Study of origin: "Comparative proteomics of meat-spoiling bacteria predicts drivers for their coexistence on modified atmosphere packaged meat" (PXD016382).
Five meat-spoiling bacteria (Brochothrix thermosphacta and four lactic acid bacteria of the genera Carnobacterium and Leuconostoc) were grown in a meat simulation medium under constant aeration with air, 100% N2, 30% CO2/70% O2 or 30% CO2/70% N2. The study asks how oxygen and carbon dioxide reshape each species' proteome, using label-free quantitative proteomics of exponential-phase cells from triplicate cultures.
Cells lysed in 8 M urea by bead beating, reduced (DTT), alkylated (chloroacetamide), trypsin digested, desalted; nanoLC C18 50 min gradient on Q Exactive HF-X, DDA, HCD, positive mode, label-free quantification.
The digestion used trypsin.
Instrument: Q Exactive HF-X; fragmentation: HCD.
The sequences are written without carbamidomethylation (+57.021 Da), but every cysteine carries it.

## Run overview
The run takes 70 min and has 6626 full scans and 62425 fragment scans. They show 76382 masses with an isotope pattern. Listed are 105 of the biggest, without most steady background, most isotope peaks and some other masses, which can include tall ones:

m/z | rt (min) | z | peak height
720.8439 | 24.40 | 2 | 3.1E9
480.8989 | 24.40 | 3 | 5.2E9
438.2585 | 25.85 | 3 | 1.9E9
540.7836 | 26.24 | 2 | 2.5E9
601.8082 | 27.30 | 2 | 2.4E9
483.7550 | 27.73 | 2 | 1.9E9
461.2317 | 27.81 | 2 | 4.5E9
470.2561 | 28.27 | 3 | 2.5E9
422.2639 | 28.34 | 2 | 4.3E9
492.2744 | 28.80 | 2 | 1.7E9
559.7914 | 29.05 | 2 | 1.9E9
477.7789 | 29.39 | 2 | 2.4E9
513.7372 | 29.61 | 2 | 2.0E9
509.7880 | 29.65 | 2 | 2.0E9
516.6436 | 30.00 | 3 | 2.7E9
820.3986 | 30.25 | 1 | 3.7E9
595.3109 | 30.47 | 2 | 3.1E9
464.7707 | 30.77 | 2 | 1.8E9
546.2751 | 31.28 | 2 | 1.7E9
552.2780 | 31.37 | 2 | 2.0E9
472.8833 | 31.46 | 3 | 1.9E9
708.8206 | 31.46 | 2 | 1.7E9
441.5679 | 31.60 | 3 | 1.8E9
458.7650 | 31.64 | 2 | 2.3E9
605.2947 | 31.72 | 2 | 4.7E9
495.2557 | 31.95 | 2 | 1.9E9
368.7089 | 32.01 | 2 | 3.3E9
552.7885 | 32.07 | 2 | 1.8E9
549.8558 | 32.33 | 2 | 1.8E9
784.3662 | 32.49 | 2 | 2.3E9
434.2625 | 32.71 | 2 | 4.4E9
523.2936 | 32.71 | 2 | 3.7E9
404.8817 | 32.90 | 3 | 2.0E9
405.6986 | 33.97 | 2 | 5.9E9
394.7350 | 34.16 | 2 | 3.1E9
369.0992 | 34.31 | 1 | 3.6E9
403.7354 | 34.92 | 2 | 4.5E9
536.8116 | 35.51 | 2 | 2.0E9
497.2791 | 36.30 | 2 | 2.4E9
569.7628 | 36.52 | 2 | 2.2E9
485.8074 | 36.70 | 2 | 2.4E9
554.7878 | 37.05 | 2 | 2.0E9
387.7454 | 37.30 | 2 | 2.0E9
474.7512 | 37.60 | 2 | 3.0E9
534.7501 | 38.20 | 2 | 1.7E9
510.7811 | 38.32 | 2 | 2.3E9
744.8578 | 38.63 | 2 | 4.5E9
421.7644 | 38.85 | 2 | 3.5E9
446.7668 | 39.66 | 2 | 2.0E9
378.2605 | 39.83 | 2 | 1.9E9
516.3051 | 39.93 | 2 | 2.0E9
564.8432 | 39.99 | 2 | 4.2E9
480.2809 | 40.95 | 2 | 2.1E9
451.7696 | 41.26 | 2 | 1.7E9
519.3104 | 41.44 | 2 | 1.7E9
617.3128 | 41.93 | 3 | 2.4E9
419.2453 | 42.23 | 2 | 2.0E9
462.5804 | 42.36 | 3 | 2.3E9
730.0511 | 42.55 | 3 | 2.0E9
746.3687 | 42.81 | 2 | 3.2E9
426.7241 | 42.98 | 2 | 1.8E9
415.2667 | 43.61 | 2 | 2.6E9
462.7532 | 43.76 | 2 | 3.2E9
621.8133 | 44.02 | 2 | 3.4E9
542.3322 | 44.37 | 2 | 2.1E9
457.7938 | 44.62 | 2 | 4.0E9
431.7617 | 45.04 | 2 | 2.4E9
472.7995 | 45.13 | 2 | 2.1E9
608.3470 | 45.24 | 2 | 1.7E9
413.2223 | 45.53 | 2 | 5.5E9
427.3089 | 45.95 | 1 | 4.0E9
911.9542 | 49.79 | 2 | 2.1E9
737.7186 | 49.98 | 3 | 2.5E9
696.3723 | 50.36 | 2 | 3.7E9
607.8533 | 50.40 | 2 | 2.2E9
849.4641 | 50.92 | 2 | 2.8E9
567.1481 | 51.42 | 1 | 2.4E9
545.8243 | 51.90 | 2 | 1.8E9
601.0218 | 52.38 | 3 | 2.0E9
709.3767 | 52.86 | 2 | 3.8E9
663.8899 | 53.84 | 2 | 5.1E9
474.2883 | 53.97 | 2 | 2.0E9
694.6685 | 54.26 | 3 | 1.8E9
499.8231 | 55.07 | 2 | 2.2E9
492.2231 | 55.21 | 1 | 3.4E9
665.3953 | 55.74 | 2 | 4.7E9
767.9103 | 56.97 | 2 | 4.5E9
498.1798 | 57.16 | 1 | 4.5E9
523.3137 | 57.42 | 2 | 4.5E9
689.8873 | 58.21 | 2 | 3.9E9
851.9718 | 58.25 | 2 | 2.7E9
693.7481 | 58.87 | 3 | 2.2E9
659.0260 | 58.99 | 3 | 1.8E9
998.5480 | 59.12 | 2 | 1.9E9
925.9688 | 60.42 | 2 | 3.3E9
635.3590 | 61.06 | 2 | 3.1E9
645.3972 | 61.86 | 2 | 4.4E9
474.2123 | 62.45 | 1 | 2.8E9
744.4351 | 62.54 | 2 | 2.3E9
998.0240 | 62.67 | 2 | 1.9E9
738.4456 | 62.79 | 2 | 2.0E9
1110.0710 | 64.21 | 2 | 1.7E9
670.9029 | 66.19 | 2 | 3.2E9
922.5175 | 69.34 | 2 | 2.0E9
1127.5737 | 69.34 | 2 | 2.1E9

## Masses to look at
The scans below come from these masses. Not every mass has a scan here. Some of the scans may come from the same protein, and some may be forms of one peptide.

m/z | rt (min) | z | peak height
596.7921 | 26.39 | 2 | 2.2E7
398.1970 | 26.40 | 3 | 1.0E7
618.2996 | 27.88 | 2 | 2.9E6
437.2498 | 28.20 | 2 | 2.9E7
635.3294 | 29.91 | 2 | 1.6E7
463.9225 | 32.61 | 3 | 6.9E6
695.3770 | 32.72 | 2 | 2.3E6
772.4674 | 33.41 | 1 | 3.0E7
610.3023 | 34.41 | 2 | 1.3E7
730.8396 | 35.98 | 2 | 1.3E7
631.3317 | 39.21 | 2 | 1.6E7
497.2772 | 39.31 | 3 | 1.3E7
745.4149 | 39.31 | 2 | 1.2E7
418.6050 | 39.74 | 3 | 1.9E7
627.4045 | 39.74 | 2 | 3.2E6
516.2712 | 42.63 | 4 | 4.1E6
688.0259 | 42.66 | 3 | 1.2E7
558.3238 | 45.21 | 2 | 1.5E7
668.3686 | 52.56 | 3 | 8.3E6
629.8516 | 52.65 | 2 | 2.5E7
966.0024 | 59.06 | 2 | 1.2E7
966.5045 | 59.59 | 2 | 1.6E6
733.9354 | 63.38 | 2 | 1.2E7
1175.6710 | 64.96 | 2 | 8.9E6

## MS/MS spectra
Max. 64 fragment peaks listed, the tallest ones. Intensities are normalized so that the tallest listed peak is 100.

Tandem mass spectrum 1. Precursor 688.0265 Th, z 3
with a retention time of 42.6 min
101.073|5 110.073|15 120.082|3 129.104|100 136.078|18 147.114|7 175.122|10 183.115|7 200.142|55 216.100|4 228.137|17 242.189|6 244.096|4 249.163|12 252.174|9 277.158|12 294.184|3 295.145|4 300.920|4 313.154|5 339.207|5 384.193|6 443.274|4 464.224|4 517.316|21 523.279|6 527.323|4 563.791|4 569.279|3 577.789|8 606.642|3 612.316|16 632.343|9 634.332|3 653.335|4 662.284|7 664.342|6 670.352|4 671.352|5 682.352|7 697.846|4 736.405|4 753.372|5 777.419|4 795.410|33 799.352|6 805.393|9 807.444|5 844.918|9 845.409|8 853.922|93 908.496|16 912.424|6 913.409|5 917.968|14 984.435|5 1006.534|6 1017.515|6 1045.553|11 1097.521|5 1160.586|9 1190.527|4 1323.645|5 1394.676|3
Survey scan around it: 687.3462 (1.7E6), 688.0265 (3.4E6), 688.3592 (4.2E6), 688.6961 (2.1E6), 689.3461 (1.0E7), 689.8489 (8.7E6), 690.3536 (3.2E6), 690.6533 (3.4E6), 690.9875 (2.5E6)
Putative IDs:
  NLKPSQAYDHLYDSAIAR: 0.99
Source protein: DNA topoisomerase (RAK27_06545, A0AAW9JPC2)
Marked peaks:
ion	m/z
y15(2+)	853.922
a2	200.142
y7	795.410
y5	517.316
immonium Y	136.078
b2	228.137
y8	908.496
y16(3+)	612.316
immonium H	110.073
y16(2+)	917.968
LY-28 internal	249.163
LY internal	277.158
y9	1045.553
y1	175.122
y6	632.343
y14(2+)	805.393
y15-18(2+)	844.918
y10	1160.586
b10(2+)	577.789
y15-17(2+)	845.409
PSQAYD internal	662.284
precursor-17(3+)	682.352
PSQA internal	384.193
LK internal	242.189
y9(2+)	523.279
b9	1017.515
y11	1323.645
PSQ internal	313.154
b3-17	339.207
immonium Q	101.073
SQ internal	216.100
y12(2+)	697.846
PSQ-18 internal	295.145
b10-17(2+)	569.279
b11(2+)	634.332
y12	1394.676

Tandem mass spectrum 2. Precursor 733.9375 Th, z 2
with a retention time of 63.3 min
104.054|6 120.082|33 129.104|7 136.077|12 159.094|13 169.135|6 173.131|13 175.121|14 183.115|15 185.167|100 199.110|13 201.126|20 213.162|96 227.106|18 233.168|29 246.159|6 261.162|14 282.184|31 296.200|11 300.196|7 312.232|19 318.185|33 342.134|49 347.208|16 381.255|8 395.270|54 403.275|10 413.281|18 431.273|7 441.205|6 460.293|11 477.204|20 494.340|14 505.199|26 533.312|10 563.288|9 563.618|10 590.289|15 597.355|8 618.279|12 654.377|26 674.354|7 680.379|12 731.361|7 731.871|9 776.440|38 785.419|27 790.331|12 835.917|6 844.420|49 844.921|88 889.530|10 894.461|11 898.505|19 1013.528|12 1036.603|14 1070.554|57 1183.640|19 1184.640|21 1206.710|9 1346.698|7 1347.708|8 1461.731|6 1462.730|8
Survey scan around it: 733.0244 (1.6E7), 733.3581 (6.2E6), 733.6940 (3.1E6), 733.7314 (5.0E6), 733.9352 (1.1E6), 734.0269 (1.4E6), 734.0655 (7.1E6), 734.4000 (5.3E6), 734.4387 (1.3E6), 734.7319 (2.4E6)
Putative IDs:
  FLGLFLPAYQAVK: 0.90
Source protein: DNA topoisomerase (RAK27_06545, A0AAW9JPC2)
Marked peaks:
ion	m/z
y7	776.440
immonium F	120.082
b3	318.185
a2	233.168
b2	261.162
y9	1036.603
immonium Y	136.077
y8	889.530
a4	403.275
y11	1206.710
b4	431.273
y1-18	129.104
y3-17	300.196

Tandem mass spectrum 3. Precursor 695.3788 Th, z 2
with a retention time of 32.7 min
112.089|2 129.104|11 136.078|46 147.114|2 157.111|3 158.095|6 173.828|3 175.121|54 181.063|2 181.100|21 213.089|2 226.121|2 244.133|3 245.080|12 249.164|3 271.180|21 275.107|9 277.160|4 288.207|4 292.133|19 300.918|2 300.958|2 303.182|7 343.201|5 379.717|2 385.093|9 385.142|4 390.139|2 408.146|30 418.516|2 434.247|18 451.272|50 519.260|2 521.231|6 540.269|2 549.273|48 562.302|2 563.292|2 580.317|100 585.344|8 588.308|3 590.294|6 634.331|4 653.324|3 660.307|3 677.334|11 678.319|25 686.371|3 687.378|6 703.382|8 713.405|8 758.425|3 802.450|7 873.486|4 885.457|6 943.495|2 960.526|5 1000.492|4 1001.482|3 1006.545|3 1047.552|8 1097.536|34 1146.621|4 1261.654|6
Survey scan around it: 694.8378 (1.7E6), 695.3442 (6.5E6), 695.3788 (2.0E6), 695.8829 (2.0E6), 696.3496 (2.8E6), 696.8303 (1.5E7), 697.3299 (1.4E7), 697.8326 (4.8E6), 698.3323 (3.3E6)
Putative IDs:
  KDVSSAVIATDAGR: 0.99
Source protein: DNA topoisomerase (RAK27_06545, A0AAW9JPC2)
Marked peaks:
ion	m/z
y1	175.121
y7	703.382
y11	1047.552
y3	303.182
y8	802.450
y6	590.294
y13	1261.654
b7	687.378
y1-17	158.095
y10	960.526
b3	343.201
y9	873.486
y12	1146.621
b2	244.133
y1-18	157.111
b6	588.308
precursor-18(2+)	686.371
b2-18	226.121
y10-17	943.495
immonium R-17	112.089
y5	519.260

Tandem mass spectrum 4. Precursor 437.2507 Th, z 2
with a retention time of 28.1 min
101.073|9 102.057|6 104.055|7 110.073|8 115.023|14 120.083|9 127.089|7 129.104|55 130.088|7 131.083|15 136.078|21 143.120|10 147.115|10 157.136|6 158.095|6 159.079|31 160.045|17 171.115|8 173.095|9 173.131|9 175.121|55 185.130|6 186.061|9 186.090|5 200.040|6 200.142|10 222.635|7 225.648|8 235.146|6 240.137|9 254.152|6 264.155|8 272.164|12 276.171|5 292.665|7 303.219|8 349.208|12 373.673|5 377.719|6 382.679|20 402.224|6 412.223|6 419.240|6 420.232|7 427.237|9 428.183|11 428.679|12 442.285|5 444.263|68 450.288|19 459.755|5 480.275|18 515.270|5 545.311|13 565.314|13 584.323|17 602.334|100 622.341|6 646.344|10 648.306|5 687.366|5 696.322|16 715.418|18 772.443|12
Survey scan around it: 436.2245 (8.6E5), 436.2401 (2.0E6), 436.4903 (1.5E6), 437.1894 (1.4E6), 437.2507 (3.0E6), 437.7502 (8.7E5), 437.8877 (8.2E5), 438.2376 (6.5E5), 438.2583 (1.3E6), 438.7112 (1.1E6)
Putative IDs:
  TGLGTPATR: 0.99
Source protein: DNA topoisomerase (RAK27_06545, A0AAW9JPC2)
Marked peaks:
ion	m/z
y6	602.334
y4	444.263
y1	175.121
b2	159.079
y7	715.418
y6-18	584.323
a2	131.083
y5	545.311
y7-18(2+)	349.208
y8	772.443
b3	272.164
GL-28 internal	143.120
y4-17	427.237
AT internal	173.095
y5-18(2+)	264.155
GL internal	171.115
y6-18(2+)	292.665
y4(2+)	222.635
y8-18(2+)	377.719
b5-18	412.223
b3-18	254.152
y1-17	158.095
y2	276.171

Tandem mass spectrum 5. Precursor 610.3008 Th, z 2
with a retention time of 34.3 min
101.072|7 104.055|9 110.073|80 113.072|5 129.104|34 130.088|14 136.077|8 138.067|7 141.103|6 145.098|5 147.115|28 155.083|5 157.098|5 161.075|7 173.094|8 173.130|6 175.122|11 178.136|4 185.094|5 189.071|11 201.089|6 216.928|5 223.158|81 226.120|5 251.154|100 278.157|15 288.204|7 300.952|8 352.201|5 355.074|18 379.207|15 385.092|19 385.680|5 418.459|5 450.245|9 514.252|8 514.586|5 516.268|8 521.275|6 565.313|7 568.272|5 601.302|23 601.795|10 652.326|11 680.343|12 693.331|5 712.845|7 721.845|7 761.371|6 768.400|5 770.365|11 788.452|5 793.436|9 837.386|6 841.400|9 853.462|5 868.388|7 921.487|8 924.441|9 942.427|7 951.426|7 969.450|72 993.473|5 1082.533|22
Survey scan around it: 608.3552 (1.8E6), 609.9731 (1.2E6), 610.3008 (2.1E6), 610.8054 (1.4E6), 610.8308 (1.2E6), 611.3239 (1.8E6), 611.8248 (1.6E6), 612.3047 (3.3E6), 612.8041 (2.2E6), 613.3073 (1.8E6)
Putative IDs:
  HLTTDMAATMK: 0.99
Source protein: DNA topoisomerase (RAK27_06545, A0AAW9JPC2)
Marked peaks:
ion	m/z
b2	251.154
a2	223.158
immonium H	110.073
y9	969.450
y1-18	129.104
y1	147.115
precursor-18(2+)	601.302
y10	1082.533
y2	278.157
y3	379.207
y1-17	130.088
b7	770.365
y6	652.326
precursor-17(2+)	601.795
y4	450.245
b9-18	924.441
b8	841.400
immonium M	104.055
AT internal	173.094
y8	868.388
y9-18	951.426
b9	942.427
y5	521.275
b5	568.272
AT-28 internal	145.098
b3	352.201
b7(2+)	385.680
AT-18 internal	155.083

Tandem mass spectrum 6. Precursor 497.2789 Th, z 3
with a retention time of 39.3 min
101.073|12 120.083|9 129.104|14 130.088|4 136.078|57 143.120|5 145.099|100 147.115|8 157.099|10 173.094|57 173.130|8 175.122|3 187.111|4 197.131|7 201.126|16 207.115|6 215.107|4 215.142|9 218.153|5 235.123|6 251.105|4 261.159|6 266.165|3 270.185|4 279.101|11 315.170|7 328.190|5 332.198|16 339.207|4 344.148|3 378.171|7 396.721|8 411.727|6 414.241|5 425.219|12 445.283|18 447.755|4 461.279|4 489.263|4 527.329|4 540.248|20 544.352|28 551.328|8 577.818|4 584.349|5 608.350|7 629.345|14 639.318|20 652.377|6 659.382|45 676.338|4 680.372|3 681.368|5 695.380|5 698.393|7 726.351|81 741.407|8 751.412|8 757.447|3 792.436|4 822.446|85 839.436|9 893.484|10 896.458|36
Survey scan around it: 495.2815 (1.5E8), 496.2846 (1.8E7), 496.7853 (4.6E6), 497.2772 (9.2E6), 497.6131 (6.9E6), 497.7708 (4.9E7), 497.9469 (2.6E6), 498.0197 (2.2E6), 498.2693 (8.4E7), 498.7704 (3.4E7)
Putative IDs:
  KGEVLGNPSFTVNK: 0.90
Source protein: DNA topoisomerase (RAK27_06545, A0AAW9JPC2)
Marked peaks:
ion	m/z
y1-18	129.104
immonium F	120.083
y1	147.115
y7(2+)	396.721
b7	698.393
y5	608.350
b3	315.170
y2	261.159
b4	414.241
y6	695.380
y13(2+)	681.368
b6	584.349
b5	527.329
y7	792.436
y4	461.279
y1-17	130.088
Likely interfering peptide: VGISVDYSR [z=2] - b2 157.099, y1 175.122, b3 270.185, y3 425.219, y4 540.248, y5 639.318, y6 726.351, y7 839.436, y8 896.458

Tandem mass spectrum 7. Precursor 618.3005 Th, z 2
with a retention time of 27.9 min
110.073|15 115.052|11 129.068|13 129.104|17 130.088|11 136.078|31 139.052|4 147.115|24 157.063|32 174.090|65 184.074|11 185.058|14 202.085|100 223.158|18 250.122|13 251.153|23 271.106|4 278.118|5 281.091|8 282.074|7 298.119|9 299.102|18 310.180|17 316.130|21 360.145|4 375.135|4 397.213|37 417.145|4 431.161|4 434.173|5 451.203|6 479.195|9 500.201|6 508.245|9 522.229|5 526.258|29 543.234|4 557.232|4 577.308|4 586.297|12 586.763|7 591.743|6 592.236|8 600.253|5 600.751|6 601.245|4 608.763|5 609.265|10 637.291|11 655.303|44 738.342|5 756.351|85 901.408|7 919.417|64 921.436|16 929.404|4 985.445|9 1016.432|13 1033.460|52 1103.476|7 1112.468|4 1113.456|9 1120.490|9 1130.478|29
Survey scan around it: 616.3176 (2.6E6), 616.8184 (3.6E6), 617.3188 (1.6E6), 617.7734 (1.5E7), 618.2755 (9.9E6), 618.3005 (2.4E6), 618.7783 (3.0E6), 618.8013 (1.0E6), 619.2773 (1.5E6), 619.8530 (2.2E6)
Putative IDs:
  HLTTDM[Oxidation]AATMK: 0.35
  HLTTDMAATM[Oxidation]K: 0.20
The peaks do not settle the modification site.
Source protein: DNA topoisomerase (RAK27_06545, A0AAW9JPC2), if the peptide is right
Marked peaks for the first candidate:
ion	m/z
y1	147.115
b2	251.153
a2	223.158
y9-64	921.436
immonium H	110.073
y1-17	130.088
y9	985.445

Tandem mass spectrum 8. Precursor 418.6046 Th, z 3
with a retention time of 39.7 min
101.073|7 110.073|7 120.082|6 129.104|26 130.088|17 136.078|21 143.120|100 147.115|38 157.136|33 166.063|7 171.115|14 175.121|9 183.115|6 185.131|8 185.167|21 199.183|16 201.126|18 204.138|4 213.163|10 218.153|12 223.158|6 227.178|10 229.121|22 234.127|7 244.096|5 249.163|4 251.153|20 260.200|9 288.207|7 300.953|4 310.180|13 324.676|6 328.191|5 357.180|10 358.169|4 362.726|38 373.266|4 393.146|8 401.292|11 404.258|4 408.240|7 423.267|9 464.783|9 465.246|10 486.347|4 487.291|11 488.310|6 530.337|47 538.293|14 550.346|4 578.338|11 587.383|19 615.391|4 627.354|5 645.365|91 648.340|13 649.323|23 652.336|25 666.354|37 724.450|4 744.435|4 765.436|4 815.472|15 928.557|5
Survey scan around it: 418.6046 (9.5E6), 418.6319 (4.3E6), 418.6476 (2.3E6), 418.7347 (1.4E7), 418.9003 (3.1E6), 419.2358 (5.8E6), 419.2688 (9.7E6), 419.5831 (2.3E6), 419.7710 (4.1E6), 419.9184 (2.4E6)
Putative IDs:
  ILVIAEKPSVGK: 0.90
Source protein: DNA topoisomerase (RAK27_06545, A0AAW9JPC2)
Marked peaks:
ion	m/z
y1	147.115
y1-18	129.104
y1-17	130.088
a2	199.183
y8	815.472
y5	487.291
b2	227.178
y9(2+)	464.783
y8(2+)	408.240
y9	928.557
y7	744.435
y6	615.391
y2	204.138

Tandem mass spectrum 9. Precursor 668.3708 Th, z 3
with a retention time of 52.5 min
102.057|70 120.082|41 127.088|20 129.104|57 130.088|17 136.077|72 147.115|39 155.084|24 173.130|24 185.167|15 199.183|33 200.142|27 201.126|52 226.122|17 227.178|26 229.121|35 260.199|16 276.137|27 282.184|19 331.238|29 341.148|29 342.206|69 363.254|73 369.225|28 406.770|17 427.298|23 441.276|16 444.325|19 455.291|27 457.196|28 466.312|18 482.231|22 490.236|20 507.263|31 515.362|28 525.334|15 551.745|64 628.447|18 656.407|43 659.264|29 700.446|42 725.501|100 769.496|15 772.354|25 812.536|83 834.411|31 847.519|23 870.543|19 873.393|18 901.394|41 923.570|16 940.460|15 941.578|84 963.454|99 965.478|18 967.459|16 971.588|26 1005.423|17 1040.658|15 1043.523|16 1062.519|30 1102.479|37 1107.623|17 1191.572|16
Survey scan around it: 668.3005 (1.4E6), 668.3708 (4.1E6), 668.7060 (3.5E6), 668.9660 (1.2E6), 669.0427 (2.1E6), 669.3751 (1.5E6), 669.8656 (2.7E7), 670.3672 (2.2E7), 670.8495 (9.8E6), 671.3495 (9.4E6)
Putative IDs:
  KYSQPTEEVESPLALALK: 0.99
Source protein: DNA topoisomerase (RAK27_06545, A0AAW9JPC2)
Marked peaks:
ion	m/z
y7	725.501
b8	963.454
y9	941.578
y8	812.536
y7(2+)	363.254
immonium Y	136.077
immonium E	102.057
y1-18	129.104
y1	147.115
EV internal	229.121
b7	834.411
b4	507.263
b9	1062.519
y3	331.238
y5	515.362
PTEE internal	457.196
y4-17	427.298
b8(2+)	482.231
b4-17	490.236
PLA internal	282.184
y4	444.325
y6	628.447
y1-17	130.088
QP internal	226.122
y8(2+)	406.770
y9-18	923.570
y2	260.199
b10	1191.572
y10	1040.658
Likely interfering peptide: ISYTTLPEVALK [z=2] - b2 201.126, y6 656.407, y7 769.496, y8 870.543, y9 971.588

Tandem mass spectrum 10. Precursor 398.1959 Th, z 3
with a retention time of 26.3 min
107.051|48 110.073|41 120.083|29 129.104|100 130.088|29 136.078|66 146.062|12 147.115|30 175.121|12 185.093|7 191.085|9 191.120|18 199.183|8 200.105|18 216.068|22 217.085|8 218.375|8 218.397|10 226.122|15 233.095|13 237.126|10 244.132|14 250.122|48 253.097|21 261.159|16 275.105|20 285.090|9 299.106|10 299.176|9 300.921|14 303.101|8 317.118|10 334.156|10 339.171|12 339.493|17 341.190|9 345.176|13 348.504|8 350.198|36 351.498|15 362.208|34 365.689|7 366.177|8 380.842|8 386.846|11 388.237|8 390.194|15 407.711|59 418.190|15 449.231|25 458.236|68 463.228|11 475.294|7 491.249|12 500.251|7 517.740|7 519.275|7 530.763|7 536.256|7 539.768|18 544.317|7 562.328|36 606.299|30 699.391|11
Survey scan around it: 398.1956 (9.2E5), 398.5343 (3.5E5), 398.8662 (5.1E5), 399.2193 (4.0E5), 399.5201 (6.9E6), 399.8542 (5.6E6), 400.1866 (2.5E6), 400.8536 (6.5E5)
Putative IDs:
  NYTDHSLTNK: 0.99
Source protein: DNA topoisomerase (RAK27_06545, A0AAW9JPC2)
Marked peaks:
ion	m/z
y1-18	129.104
y8(2+)	458.236
immonium Y	136.078
y7(2+)	407.711
a2	250.122
immonium H	110.073
y6(2+)	350.198
y5	562.328
y3	362.208
y1	147.115
y1-17	130.088
y8-18(2+)	449.231
DH internal	253.097
y9(2+)	539.768
y2	261.159
y2-17	244.132
y6	699.391
y6-18(2+)	341.190
TD internal	217.085
y5-18	544.317
y9-18(2+)	530.763
y4	475.294

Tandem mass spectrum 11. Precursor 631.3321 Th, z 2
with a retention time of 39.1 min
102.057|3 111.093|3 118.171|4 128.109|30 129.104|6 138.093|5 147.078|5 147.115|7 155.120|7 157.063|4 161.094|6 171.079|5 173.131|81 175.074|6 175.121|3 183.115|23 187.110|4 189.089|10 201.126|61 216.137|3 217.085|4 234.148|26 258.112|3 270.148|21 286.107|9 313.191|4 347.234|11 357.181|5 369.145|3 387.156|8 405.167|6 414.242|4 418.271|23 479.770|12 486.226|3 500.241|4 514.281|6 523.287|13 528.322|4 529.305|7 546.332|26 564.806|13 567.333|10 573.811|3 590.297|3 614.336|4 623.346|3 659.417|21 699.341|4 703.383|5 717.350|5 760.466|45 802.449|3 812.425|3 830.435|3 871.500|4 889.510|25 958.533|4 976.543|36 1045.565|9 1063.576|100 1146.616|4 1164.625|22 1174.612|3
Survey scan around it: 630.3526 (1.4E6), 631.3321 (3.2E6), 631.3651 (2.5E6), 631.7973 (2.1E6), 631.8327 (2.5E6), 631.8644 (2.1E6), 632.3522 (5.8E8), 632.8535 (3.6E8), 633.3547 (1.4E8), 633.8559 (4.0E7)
Relative to scan 3, this peptide measures about 128.09 Da lighter. Shared peaks include that scan's y1, y6, y7, y8 and y12.
Putative IDs:
  DVSSAVIATDAGR: 0.90
Source protein: DNA topoisomerase (RAK27_06545, A0AAW9JPC2)
Marked peaks:
ion	m/z
y12-18(2+)	564.806
y7	703.383
a2	187.110
y12	1146.616
y6	590.297
y8	802.449
y12(2+)	573.811
y1	175.121

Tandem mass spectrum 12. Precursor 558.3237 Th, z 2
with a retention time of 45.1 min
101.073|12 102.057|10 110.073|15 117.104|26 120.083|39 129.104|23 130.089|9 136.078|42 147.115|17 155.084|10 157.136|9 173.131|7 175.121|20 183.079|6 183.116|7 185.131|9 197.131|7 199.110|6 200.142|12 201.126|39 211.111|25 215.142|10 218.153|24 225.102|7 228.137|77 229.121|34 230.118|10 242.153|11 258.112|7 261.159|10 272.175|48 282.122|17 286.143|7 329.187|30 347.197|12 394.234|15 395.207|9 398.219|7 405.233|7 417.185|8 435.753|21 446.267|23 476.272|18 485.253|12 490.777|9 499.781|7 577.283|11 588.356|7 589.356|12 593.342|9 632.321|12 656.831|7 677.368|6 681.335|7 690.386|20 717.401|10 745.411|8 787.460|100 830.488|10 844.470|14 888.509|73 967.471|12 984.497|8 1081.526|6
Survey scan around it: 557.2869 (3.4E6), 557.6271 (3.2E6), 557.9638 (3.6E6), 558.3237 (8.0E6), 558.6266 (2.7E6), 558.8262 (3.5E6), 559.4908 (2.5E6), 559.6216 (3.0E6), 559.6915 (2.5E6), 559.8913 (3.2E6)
Putative IDs:
  VQTPTLAMVR: 0.99
Source protein: DNA topoisomerase (RAK27_06545, A0AAW9JPC2)
Marked peaks:
ion	m/z
y7	787.460
b2	228.137
y8	888.509
b3	329.187
b2-17	211.111
y8-18(2+)	435.753
y1	175.121
y4	476.272
y7(2+)	394.234
immonium Q	101.073
a2	200.142
y5	589.356
y9-18(2+)	499.781
y3	405.233
Likely interfering peptide: VEIQEAQQLFSHNK [z=3] - y1 147.115, b2 229.121, y2 261.159, y3 398.219, y4 485.253, y5 632.321, y6 745.411

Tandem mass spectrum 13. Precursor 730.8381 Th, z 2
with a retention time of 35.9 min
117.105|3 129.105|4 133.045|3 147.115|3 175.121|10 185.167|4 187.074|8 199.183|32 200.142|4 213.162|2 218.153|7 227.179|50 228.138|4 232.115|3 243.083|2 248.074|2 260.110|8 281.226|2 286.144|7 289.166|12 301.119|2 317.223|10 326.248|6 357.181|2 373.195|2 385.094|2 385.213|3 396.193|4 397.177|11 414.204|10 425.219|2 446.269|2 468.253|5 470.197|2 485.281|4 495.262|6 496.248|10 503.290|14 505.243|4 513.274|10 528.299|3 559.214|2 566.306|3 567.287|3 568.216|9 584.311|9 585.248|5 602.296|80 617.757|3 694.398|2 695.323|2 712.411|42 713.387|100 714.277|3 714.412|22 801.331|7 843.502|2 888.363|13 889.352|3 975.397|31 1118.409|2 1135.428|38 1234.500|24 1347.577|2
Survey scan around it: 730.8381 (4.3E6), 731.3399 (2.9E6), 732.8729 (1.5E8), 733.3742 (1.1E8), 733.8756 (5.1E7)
Putative IDs:
  ILVCSSSECSYR: 0.99
Source protein: DNA topoisomerase (RAK27_06545, A0AAW9JPC2)
Marked peaks:
ion	m/z
b2	227.179
y9	1135.428
a2	199.183
y8	975.397
y10	1234.500
y7	888.363
y1	175.121
y9(2+)	568.216
y6	801.331
b3	326.248
y4	585.248
y10(2+)	617.757
immonium C(cam)	133.045
LVC internal	373.195
y3	425.219
y11	1347.577
y9-18(2+)	559.214
y9-17	1118.409

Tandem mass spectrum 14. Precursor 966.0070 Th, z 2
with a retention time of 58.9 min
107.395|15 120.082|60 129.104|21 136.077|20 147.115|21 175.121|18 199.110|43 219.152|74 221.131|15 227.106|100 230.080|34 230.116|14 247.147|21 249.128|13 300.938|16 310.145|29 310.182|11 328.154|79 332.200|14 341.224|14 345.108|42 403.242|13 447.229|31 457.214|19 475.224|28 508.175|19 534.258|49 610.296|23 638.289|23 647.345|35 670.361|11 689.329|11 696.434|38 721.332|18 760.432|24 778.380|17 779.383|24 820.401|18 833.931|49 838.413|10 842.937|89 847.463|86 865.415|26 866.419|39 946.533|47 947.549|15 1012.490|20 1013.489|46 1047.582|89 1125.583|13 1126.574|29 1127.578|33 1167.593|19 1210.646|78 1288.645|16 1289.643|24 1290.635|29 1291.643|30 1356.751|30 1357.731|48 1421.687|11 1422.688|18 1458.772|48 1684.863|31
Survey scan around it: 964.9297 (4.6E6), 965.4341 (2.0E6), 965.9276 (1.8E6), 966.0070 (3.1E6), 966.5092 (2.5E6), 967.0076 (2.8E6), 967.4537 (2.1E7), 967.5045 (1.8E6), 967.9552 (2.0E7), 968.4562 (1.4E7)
Putative IDs:
  FVPETFYTVSLLSNGEK: 0.99
Source protein: DNA topoisomerase (RAK27_06545, A0AAW9JPC2)
Marked peaks:
ion	m/z
PE internal	227.106
y15(2+)	842.937
y10	1047.582
y8	847.463
PET internal	328.154
y11	1210.646
a2	219.152
immonium F	120.082
y5	534.258
y15-18(2+)	833.931
y13	1458.772
y9	946.533
PE-28 internal	199.110
b7-18	866.419
y6	647.345
y15	1684.863
y4	447.229
PET-18 internal	310.145
PETF internal	475.224
y7	760.432
PETFY internal	638.289
b2	247.147
y1	147.115
y1-18	129.104
immonium Y	136.077
TF-28 internal	221.131
TF internal	249.128
y12-18(2+)	670.361

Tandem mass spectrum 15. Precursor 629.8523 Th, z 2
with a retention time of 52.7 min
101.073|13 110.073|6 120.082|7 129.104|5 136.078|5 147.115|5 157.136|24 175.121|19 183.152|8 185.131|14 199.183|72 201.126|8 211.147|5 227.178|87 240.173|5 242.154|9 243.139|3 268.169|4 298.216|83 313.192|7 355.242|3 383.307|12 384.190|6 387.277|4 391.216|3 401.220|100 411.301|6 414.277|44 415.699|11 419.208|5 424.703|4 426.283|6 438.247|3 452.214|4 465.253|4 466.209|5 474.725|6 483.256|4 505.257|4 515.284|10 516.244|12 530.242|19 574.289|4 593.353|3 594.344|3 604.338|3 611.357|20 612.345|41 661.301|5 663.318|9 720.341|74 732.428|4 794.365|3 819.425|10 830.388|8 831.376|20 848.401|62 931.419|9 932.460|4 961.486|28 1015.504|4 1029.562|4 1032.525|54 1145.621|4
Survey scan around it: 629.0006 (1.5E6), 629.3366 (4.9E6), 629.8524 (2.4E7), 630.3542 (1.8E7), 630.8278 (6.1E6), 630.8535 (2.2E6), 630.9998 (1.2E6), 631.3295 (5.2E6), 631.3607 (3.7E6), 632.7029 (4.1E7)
Putative IDs:
  LLAIQGFDPER: 0.99
Source protein: DNA topoisomerase (RAK27_06545, A0AAW9JPC2)
Marked peaks:
ion	m/z
y3	401.220
b2	227.178
b3	298.216
y6	720.341
a2	199.183
y7	848.401
y9	1032.525
y8	961.486
LA-28 internal	157.136
y7-17	831.376
y1	175.121
LA internal	185.131
immonium Q	101.073
y4	516.244
a4	383.307
y7-18(2+)	415.699
IQ internal	242.154
y5	663.318
y7-18	830.388
immonium F	120.082
AIQ internal	313.192
y3-17	384.190
b4	411.301
y7(2+)	424.703
y9-17	1015.504

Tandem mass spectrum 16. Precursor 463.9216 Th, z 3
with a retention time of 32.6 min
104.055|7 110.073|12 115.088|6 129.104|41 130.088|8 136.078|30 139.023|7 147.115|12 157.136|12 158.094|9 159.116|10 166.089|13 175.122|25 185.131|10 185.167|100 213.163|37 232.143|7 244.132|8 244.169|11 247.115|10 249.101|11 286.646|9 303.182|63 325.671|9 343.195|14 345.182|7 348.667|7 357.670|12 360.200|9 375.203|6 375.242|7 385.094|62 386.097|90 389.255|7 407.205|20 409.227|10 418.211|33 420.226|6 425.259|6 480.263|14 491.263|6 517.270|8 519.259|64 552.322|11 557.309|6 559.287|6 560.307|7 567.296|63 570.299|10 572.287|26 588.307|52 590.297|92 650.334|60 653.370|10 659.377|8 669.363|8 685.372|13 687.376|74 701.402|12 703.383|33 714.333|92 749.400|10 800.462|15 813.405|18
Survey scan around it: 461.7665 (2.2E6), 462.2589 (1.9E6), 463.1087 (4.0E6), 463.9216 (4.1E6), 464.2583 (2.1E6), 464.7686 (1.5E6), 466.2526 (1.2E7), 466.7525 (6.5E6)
Same neutral mass as scan 3, at another charge and at about the same time. The peaks in common include scan 3's b2, b6, b7, y1, y3, y5, y6 and y7.
Putative IDs:
  KDVSSAVIATDAGR: 0.99
Source protein: DNA topoisomerase (RAK27_06545, A0AAW9JPC2)
Marked peaks:
ion	m/z
y6	590.297
b7	687.376
y5	519.259
y3	303.182
b6	588.307
y7	703.383
y4	418.211
y6-18	572.287
y1	175.122
b8	800.462
y7-18	685.372
b6-18	570.299
y6-18(2+)	286.646
y1-17	158.094
b7-18	669.363
b2	244.132
a7	659.377
b5	517.270
VSSA internal	345.182
y2	232.143
a6	560.307
Likely interfering peptide: IVM[Oxidation]SASFR [z=2] - b2 213.163, b3 360.200, y3 409.227, y4 480.263, y5 567.296, y6 714.333, y7 813.405

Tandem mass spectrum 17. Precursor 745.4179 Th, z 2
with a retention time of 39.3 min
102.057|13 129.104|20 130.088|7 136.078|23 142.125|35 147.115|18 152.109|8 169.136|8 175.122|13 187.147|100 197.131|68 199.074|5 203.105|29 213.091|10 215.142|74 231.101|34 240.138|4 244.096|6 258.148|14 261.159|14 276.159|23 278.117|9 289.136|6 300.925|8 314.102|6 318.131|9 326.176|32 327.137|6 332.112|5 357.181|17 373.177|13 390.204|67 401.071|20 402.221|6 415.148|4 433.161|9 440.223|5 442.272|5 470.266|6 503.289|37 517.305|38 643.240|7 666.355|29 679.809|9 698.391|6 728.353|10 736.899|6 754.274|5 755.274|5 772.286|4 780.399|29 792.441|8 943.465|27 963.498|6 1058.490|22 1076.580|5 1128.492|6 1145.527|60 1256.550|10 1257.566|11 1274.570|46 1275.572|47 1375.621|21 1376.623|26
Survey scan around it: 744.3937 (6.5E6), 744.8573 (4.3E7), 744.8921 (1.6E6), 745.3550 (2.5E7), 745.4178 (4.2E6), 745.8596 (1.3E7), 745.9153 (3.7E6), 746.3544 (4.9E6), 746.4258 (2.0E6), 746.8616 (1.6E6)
Same neutral mass as scan 6, at another charge and at about the same time. Shared peaks include that scan's b7, y1, y2 and y7.
Putative IDs:
  KGEVLGNPSFTVNK: 0.85
Source protein: DNA topoisomerase (RAK27_06545, A0AAW9JPC2)
Marked peaks:
ion	m/z
y1-18	129.104
y1	147.115
y2	261.159
immonium E	102.057
y7	792.441
y1-17	130.088
y9	963.498
precursor-17(2+)	736.899
b7	698.391
y10	1076.580
Likely interfering peptide: ITESDYNYINEK [z=2] - b2 215.142, y2 276.159, y3 390.204, y4 503.289, y5 666.355, y6 780.399, y7 943.465, y8 1058.490, y9 1145.527, y10 1274.570, y11 1375.621

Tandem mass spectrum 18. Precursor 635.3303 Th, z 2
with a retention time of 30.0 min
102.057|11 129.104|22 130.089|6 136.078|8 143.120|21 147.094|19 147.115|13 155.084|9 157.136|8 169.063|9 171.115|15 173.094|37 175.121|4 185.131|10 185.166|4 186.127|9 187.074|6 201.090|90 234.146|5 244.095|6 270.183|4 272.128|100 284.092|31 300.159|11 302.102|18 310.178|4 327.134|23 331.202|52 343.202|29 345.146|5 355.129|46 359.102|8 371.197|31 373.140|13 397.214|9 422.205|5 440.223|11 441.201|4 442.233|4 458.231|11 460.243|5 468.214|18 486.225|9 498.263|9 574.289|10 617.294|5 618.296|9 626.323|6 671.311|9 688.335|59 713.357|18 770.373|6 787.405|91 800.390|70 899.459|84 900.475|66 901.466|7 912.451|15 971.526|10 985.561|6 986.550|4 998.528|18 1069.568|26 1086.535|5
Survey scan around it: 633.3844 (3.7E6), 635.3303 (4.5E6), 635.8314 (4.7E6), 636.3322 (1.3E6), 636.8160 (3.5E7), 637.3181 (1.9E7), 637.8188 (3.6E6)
Putative IDs:
  AEAVVSSQTSYK: 0.99
Source protein: DNA topoisomerase (RAK27_06545, A0AAW9JPC2)
Marked peaks:
ion	m/z
b3	272.128
b2	201.090
y8	899.459
y7	800.390
a2	173.094
b4	371.197
a4	343.202
y10	1069.568
y1-18	129.104
AV-28 internal	143.120
y9	998.528
y6	713.357
AV internal	171.115
y1	147.115
EAV internal	300.159
immonium E	102.057
y3	397.214
y4	498.263
immonium Y	136.078
y5	626.323
y1-17	130.089
y2	310.178
AVV internal	270.183

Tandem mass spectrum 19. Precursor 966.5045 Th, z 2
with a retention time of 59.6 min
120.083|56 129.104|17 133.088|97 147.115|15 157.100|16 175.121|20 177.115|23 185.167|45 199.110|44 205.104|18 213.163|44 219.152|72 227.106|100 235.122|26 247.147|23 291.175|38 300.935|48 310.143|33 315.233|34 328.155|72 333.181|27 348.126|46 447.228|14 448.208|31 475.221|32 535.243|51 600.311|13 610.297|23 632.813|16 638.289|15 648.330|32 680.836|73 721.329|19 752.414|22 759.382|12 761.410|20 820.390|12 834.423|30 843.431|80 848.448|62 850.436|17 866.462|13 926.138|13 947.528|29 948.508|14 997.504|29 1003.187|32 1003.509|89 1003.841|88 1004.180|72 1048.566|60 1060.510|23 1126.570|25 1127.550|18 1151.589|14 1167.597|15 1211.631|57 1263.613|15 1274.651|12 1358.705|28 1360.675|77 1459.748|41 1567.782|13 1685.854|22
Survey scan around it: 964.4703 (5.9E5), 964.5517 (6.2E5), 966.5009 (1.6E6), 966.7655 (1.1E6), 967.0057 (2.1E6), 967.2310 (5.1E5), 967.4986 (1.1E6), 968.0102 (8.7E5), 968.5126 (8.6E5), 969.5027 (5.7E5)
Relative to scan 14, the neutral mass is about 1.00 Da heavier. Recurring here: that scan's b2 and y1. Moved by the same mass: scan 14's y5 to 535.243, y6 to 648.330, y7 to 761.410, y8 to 848.448, y9 to 947.528.
Putative IDs:
  FVPETFYTVSLLSN[Deamidated]GEK: 0.95
Source protein: DNA topoisomerase (RAK27_06545, A0AAW9JPC2)
Marked peaks:
ion	m/z
y15(2+)	843.431
a2	219.152
PET internal	328.155
y8	848.448
y10	1048.566
y11	1211.631
immonium F	120.083
y5	535.243
y13	1459.748
PET-18 internal	310.143
y6	648.330
y4	448.208
y15-18(2+)	834.423
y9	947.528
y12	1358.705
y3	333.181
b2	247.147
y15	1685.854
y7	761.410
y1-18	129.104
PETFY internal	638.289
y1	147.115

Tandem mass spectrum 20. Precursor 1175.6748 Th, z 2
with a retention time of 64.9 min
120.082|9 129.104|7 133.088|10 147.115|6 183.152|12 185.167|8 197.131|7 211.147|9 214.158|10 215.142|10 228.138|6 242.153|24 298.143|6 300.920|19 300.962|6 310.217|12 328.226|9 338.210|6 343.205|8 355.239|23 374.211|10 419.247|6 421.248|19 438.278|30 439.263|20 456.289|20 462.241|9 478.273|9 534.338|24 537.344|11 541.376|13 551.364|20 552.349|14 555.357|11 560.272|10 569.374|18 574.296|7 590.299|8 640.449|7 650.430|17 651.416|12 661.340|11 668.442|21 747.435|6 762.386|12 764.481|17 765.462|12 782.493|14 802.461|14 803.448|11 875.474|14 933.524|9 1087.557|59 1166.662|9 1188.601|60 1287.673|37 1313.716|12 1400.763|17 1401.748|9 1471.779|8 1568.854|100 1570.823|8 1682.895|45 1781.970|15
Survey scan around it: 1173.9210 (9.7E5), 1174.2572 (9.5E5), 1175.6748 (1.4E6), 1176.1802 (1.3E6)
Putative IDs:
  QLLTLVNPALVTPDLTAQWEK: 0.99
Source protein: DNA topoisomerase (RAK27_06545, A0AAW9JPC2)
Marked peaks:
ion	m/z
y14	1568.854
y10	1188.601
y9	1087.557
y15	1682.895
y11	1287.673
b4-18	438.278
b2	242.153
b3	355.239
b6	668.442
b4-17	439.263
b4	456.289
b5-18	551.364
b5	569.374
b6-18	650.430
y12	1400.763
b7-18	764.481
y16	1781.970
b5-17	552.349
b7	782.493
y7	875.474
a5	541.376
b7-17	765.462
y6	762.386
b6-17	651.416
LLT-18 internal	310.217
y5	661.340
a2	214.158
LT internal	215.142
precursor-18(2+)	1166.662
LLT internal	328.226
y3	462.241
y4	590.299
LT-18 internal	197.131
y1-18	129.104
a6	640.449
b3-17	338.210
y1	147.115

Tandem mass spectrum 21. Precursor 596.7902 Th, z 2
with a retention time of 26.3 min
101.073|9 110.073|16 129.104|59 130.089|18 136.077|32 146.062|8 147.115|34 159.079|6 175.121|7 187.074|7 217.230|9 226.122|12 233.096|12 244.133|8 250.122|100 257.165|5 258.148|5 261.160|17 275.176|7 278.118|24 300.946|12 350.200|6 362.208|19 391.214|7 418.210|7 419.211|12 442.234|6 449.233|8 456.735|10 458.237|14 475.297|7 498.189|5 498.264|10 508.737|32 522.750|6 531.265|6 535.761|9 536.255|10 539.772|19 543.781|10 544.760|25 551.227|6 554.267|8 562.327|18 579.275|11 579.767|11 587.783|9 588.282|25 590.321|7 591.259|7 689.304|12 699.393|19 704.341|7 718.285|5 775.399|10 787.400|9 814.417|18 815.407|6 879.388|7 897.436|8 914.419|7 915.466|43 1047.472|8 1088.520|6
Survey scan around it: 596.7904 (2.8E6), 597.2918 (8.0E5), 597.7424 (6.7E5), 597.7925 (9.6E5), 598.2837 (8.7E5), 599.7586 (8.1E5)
Same neutral mass as scan 10, in a different charge state and at about the same time. The peaks in common include that scan's y2, y3, y4, y5, y6, y6(2+), y8(2+) and y9(2+).
Putative IDs:
  NYTDHSLTNK: 0.99
Source protein: DNA topoisomerase (RAK27_06545, A0AAW9JPC2)
Marked peaks:
ion	m/z
a2	250.122
y1-18	129.104
y8	915.466
y1	147.115
immonium Y	136.077
precursor-17(2+)	588.282
b2	278.118
y6	699.393
y3	362.208
y9(2+)	539.772
y1-17	130.089
y5	562.327
y7	814.417
y2	261.160
immonium H	110.073
y8(2+)	458.237
precursor-18(2+)	587.783
y2-17	244.133
y8-18(2+)	449.233
y4	475.297
b8-18	914.419
y6(2+)	350.200
b6	718.285

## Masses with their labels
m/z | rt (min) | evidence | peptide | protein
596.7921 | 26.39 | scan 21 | NYTDHSLTNK | DNA topoisomerase (A0AAW9JPC2)
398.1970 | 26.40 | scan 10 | NYTDHSLTNK | DNA topoisomerase (A0AAW9JPC2)
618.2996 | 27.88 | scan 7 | HLTTDM[Oxidation]AATMK (only a guess) | DNA topoisomerase (A0AAW9JPC2), if the peptide is right
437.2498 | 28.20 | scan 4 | TGLGTPATR | DNA topoisomerase (A0AAW9JPC2)
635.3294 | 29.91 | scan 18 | AEAVVSSQTSYK | DNA topoisomerase (A0AAW9JPC2)
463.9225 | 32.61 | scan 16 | KDVSSAVIATDAGR | DNA topoisomerase (A0AAW9JPC2)
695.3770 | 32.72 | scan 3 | KDVSSAVIATDAGR | DNA topoisomerase (A0AAW9JPC2)
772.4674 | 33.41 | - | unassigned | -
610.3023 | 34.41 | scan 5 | HLTTDMAATMK | DNA topoisomerase (A0AAW9JPC2)
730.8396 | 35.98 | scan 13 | ILVCSSSECSYR | DNA topoisomerase (A0AAW9JPC2)
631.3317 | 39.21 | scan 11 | DVSSAVIATDAGR | DNA topoisomerase (A0AAW9JPC2)
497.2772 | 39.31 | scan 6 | KGEVLGNPSFTVNK | DNA topoisomerase (A0AAW9JPC2)
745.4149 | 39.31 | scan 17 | KGEVLGNPSFTVNK | DNA topoisomerase (A0AAW9JPC2)
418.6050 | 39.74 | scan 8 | ILVIAEKPSVGK | DNA topoisomerase (A0AAW9JPC2)
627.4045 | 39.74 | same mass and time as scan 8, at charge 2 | ILVIAEKPSVGK | DNA topoisomerase (A0AAW9JPC2)
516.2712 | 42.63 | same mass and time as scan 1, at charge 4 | NLKPSQAYDHLYDSAIAR | DNA topoisomerase (A0AAW9JPC2)
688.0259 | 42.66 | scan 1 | NLKPSQAYDHLYDSAIAR | DNA topoisomerase (A0AAW9JPC2)
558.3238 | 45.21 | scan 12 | VQTPTLAMVR | DNA topoisomerase (A0AAW9JPC2)
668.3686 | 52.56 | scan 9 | KYSQPTEEVESPLALALK | DNA topoisomerase (A0AAW9JPC2)
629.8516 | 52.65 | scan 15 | LLAIQGFDPER | DNA topoisomerase (A0AAW9JPC2)
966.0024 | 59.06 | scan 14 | FVPETFYTVSLLSNGEK | DNA topoisomerase (A0AAW9JPC2)
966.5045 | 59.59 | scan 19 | FVPETFYTVSLLSN[Deamidated]GEK | DNA topoisomerase (A0AAW9JPC2)
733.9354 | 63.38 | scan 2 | FLGLFLPAYQAVK | DNA topoisomerase (A0AAW9JPC2)
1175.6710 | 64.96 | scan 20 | QLLTLVNPALVTPDLTAQWEK | DNA topoisomerase (A0AAW9JPC2)

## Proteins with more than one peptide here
- Scans 1, 2, 3, 4, 5, 6, 8, 9, 10, 11, 12, 13, 14, 15, 16, 17, 18, 19, 20 and 21: 16 peptides of DNA topoisomerase (RAK27_06545, A0AAW9JPC2). These scans cover residues 3-14, 94-107, 145-162, 190-199, 208-224, 314-324, 327-337, 392-404, 430-455, 476-484, 512-532, 568-577, 596-607 and 667-684 of its 692 residues. Scan 7 may belong here too.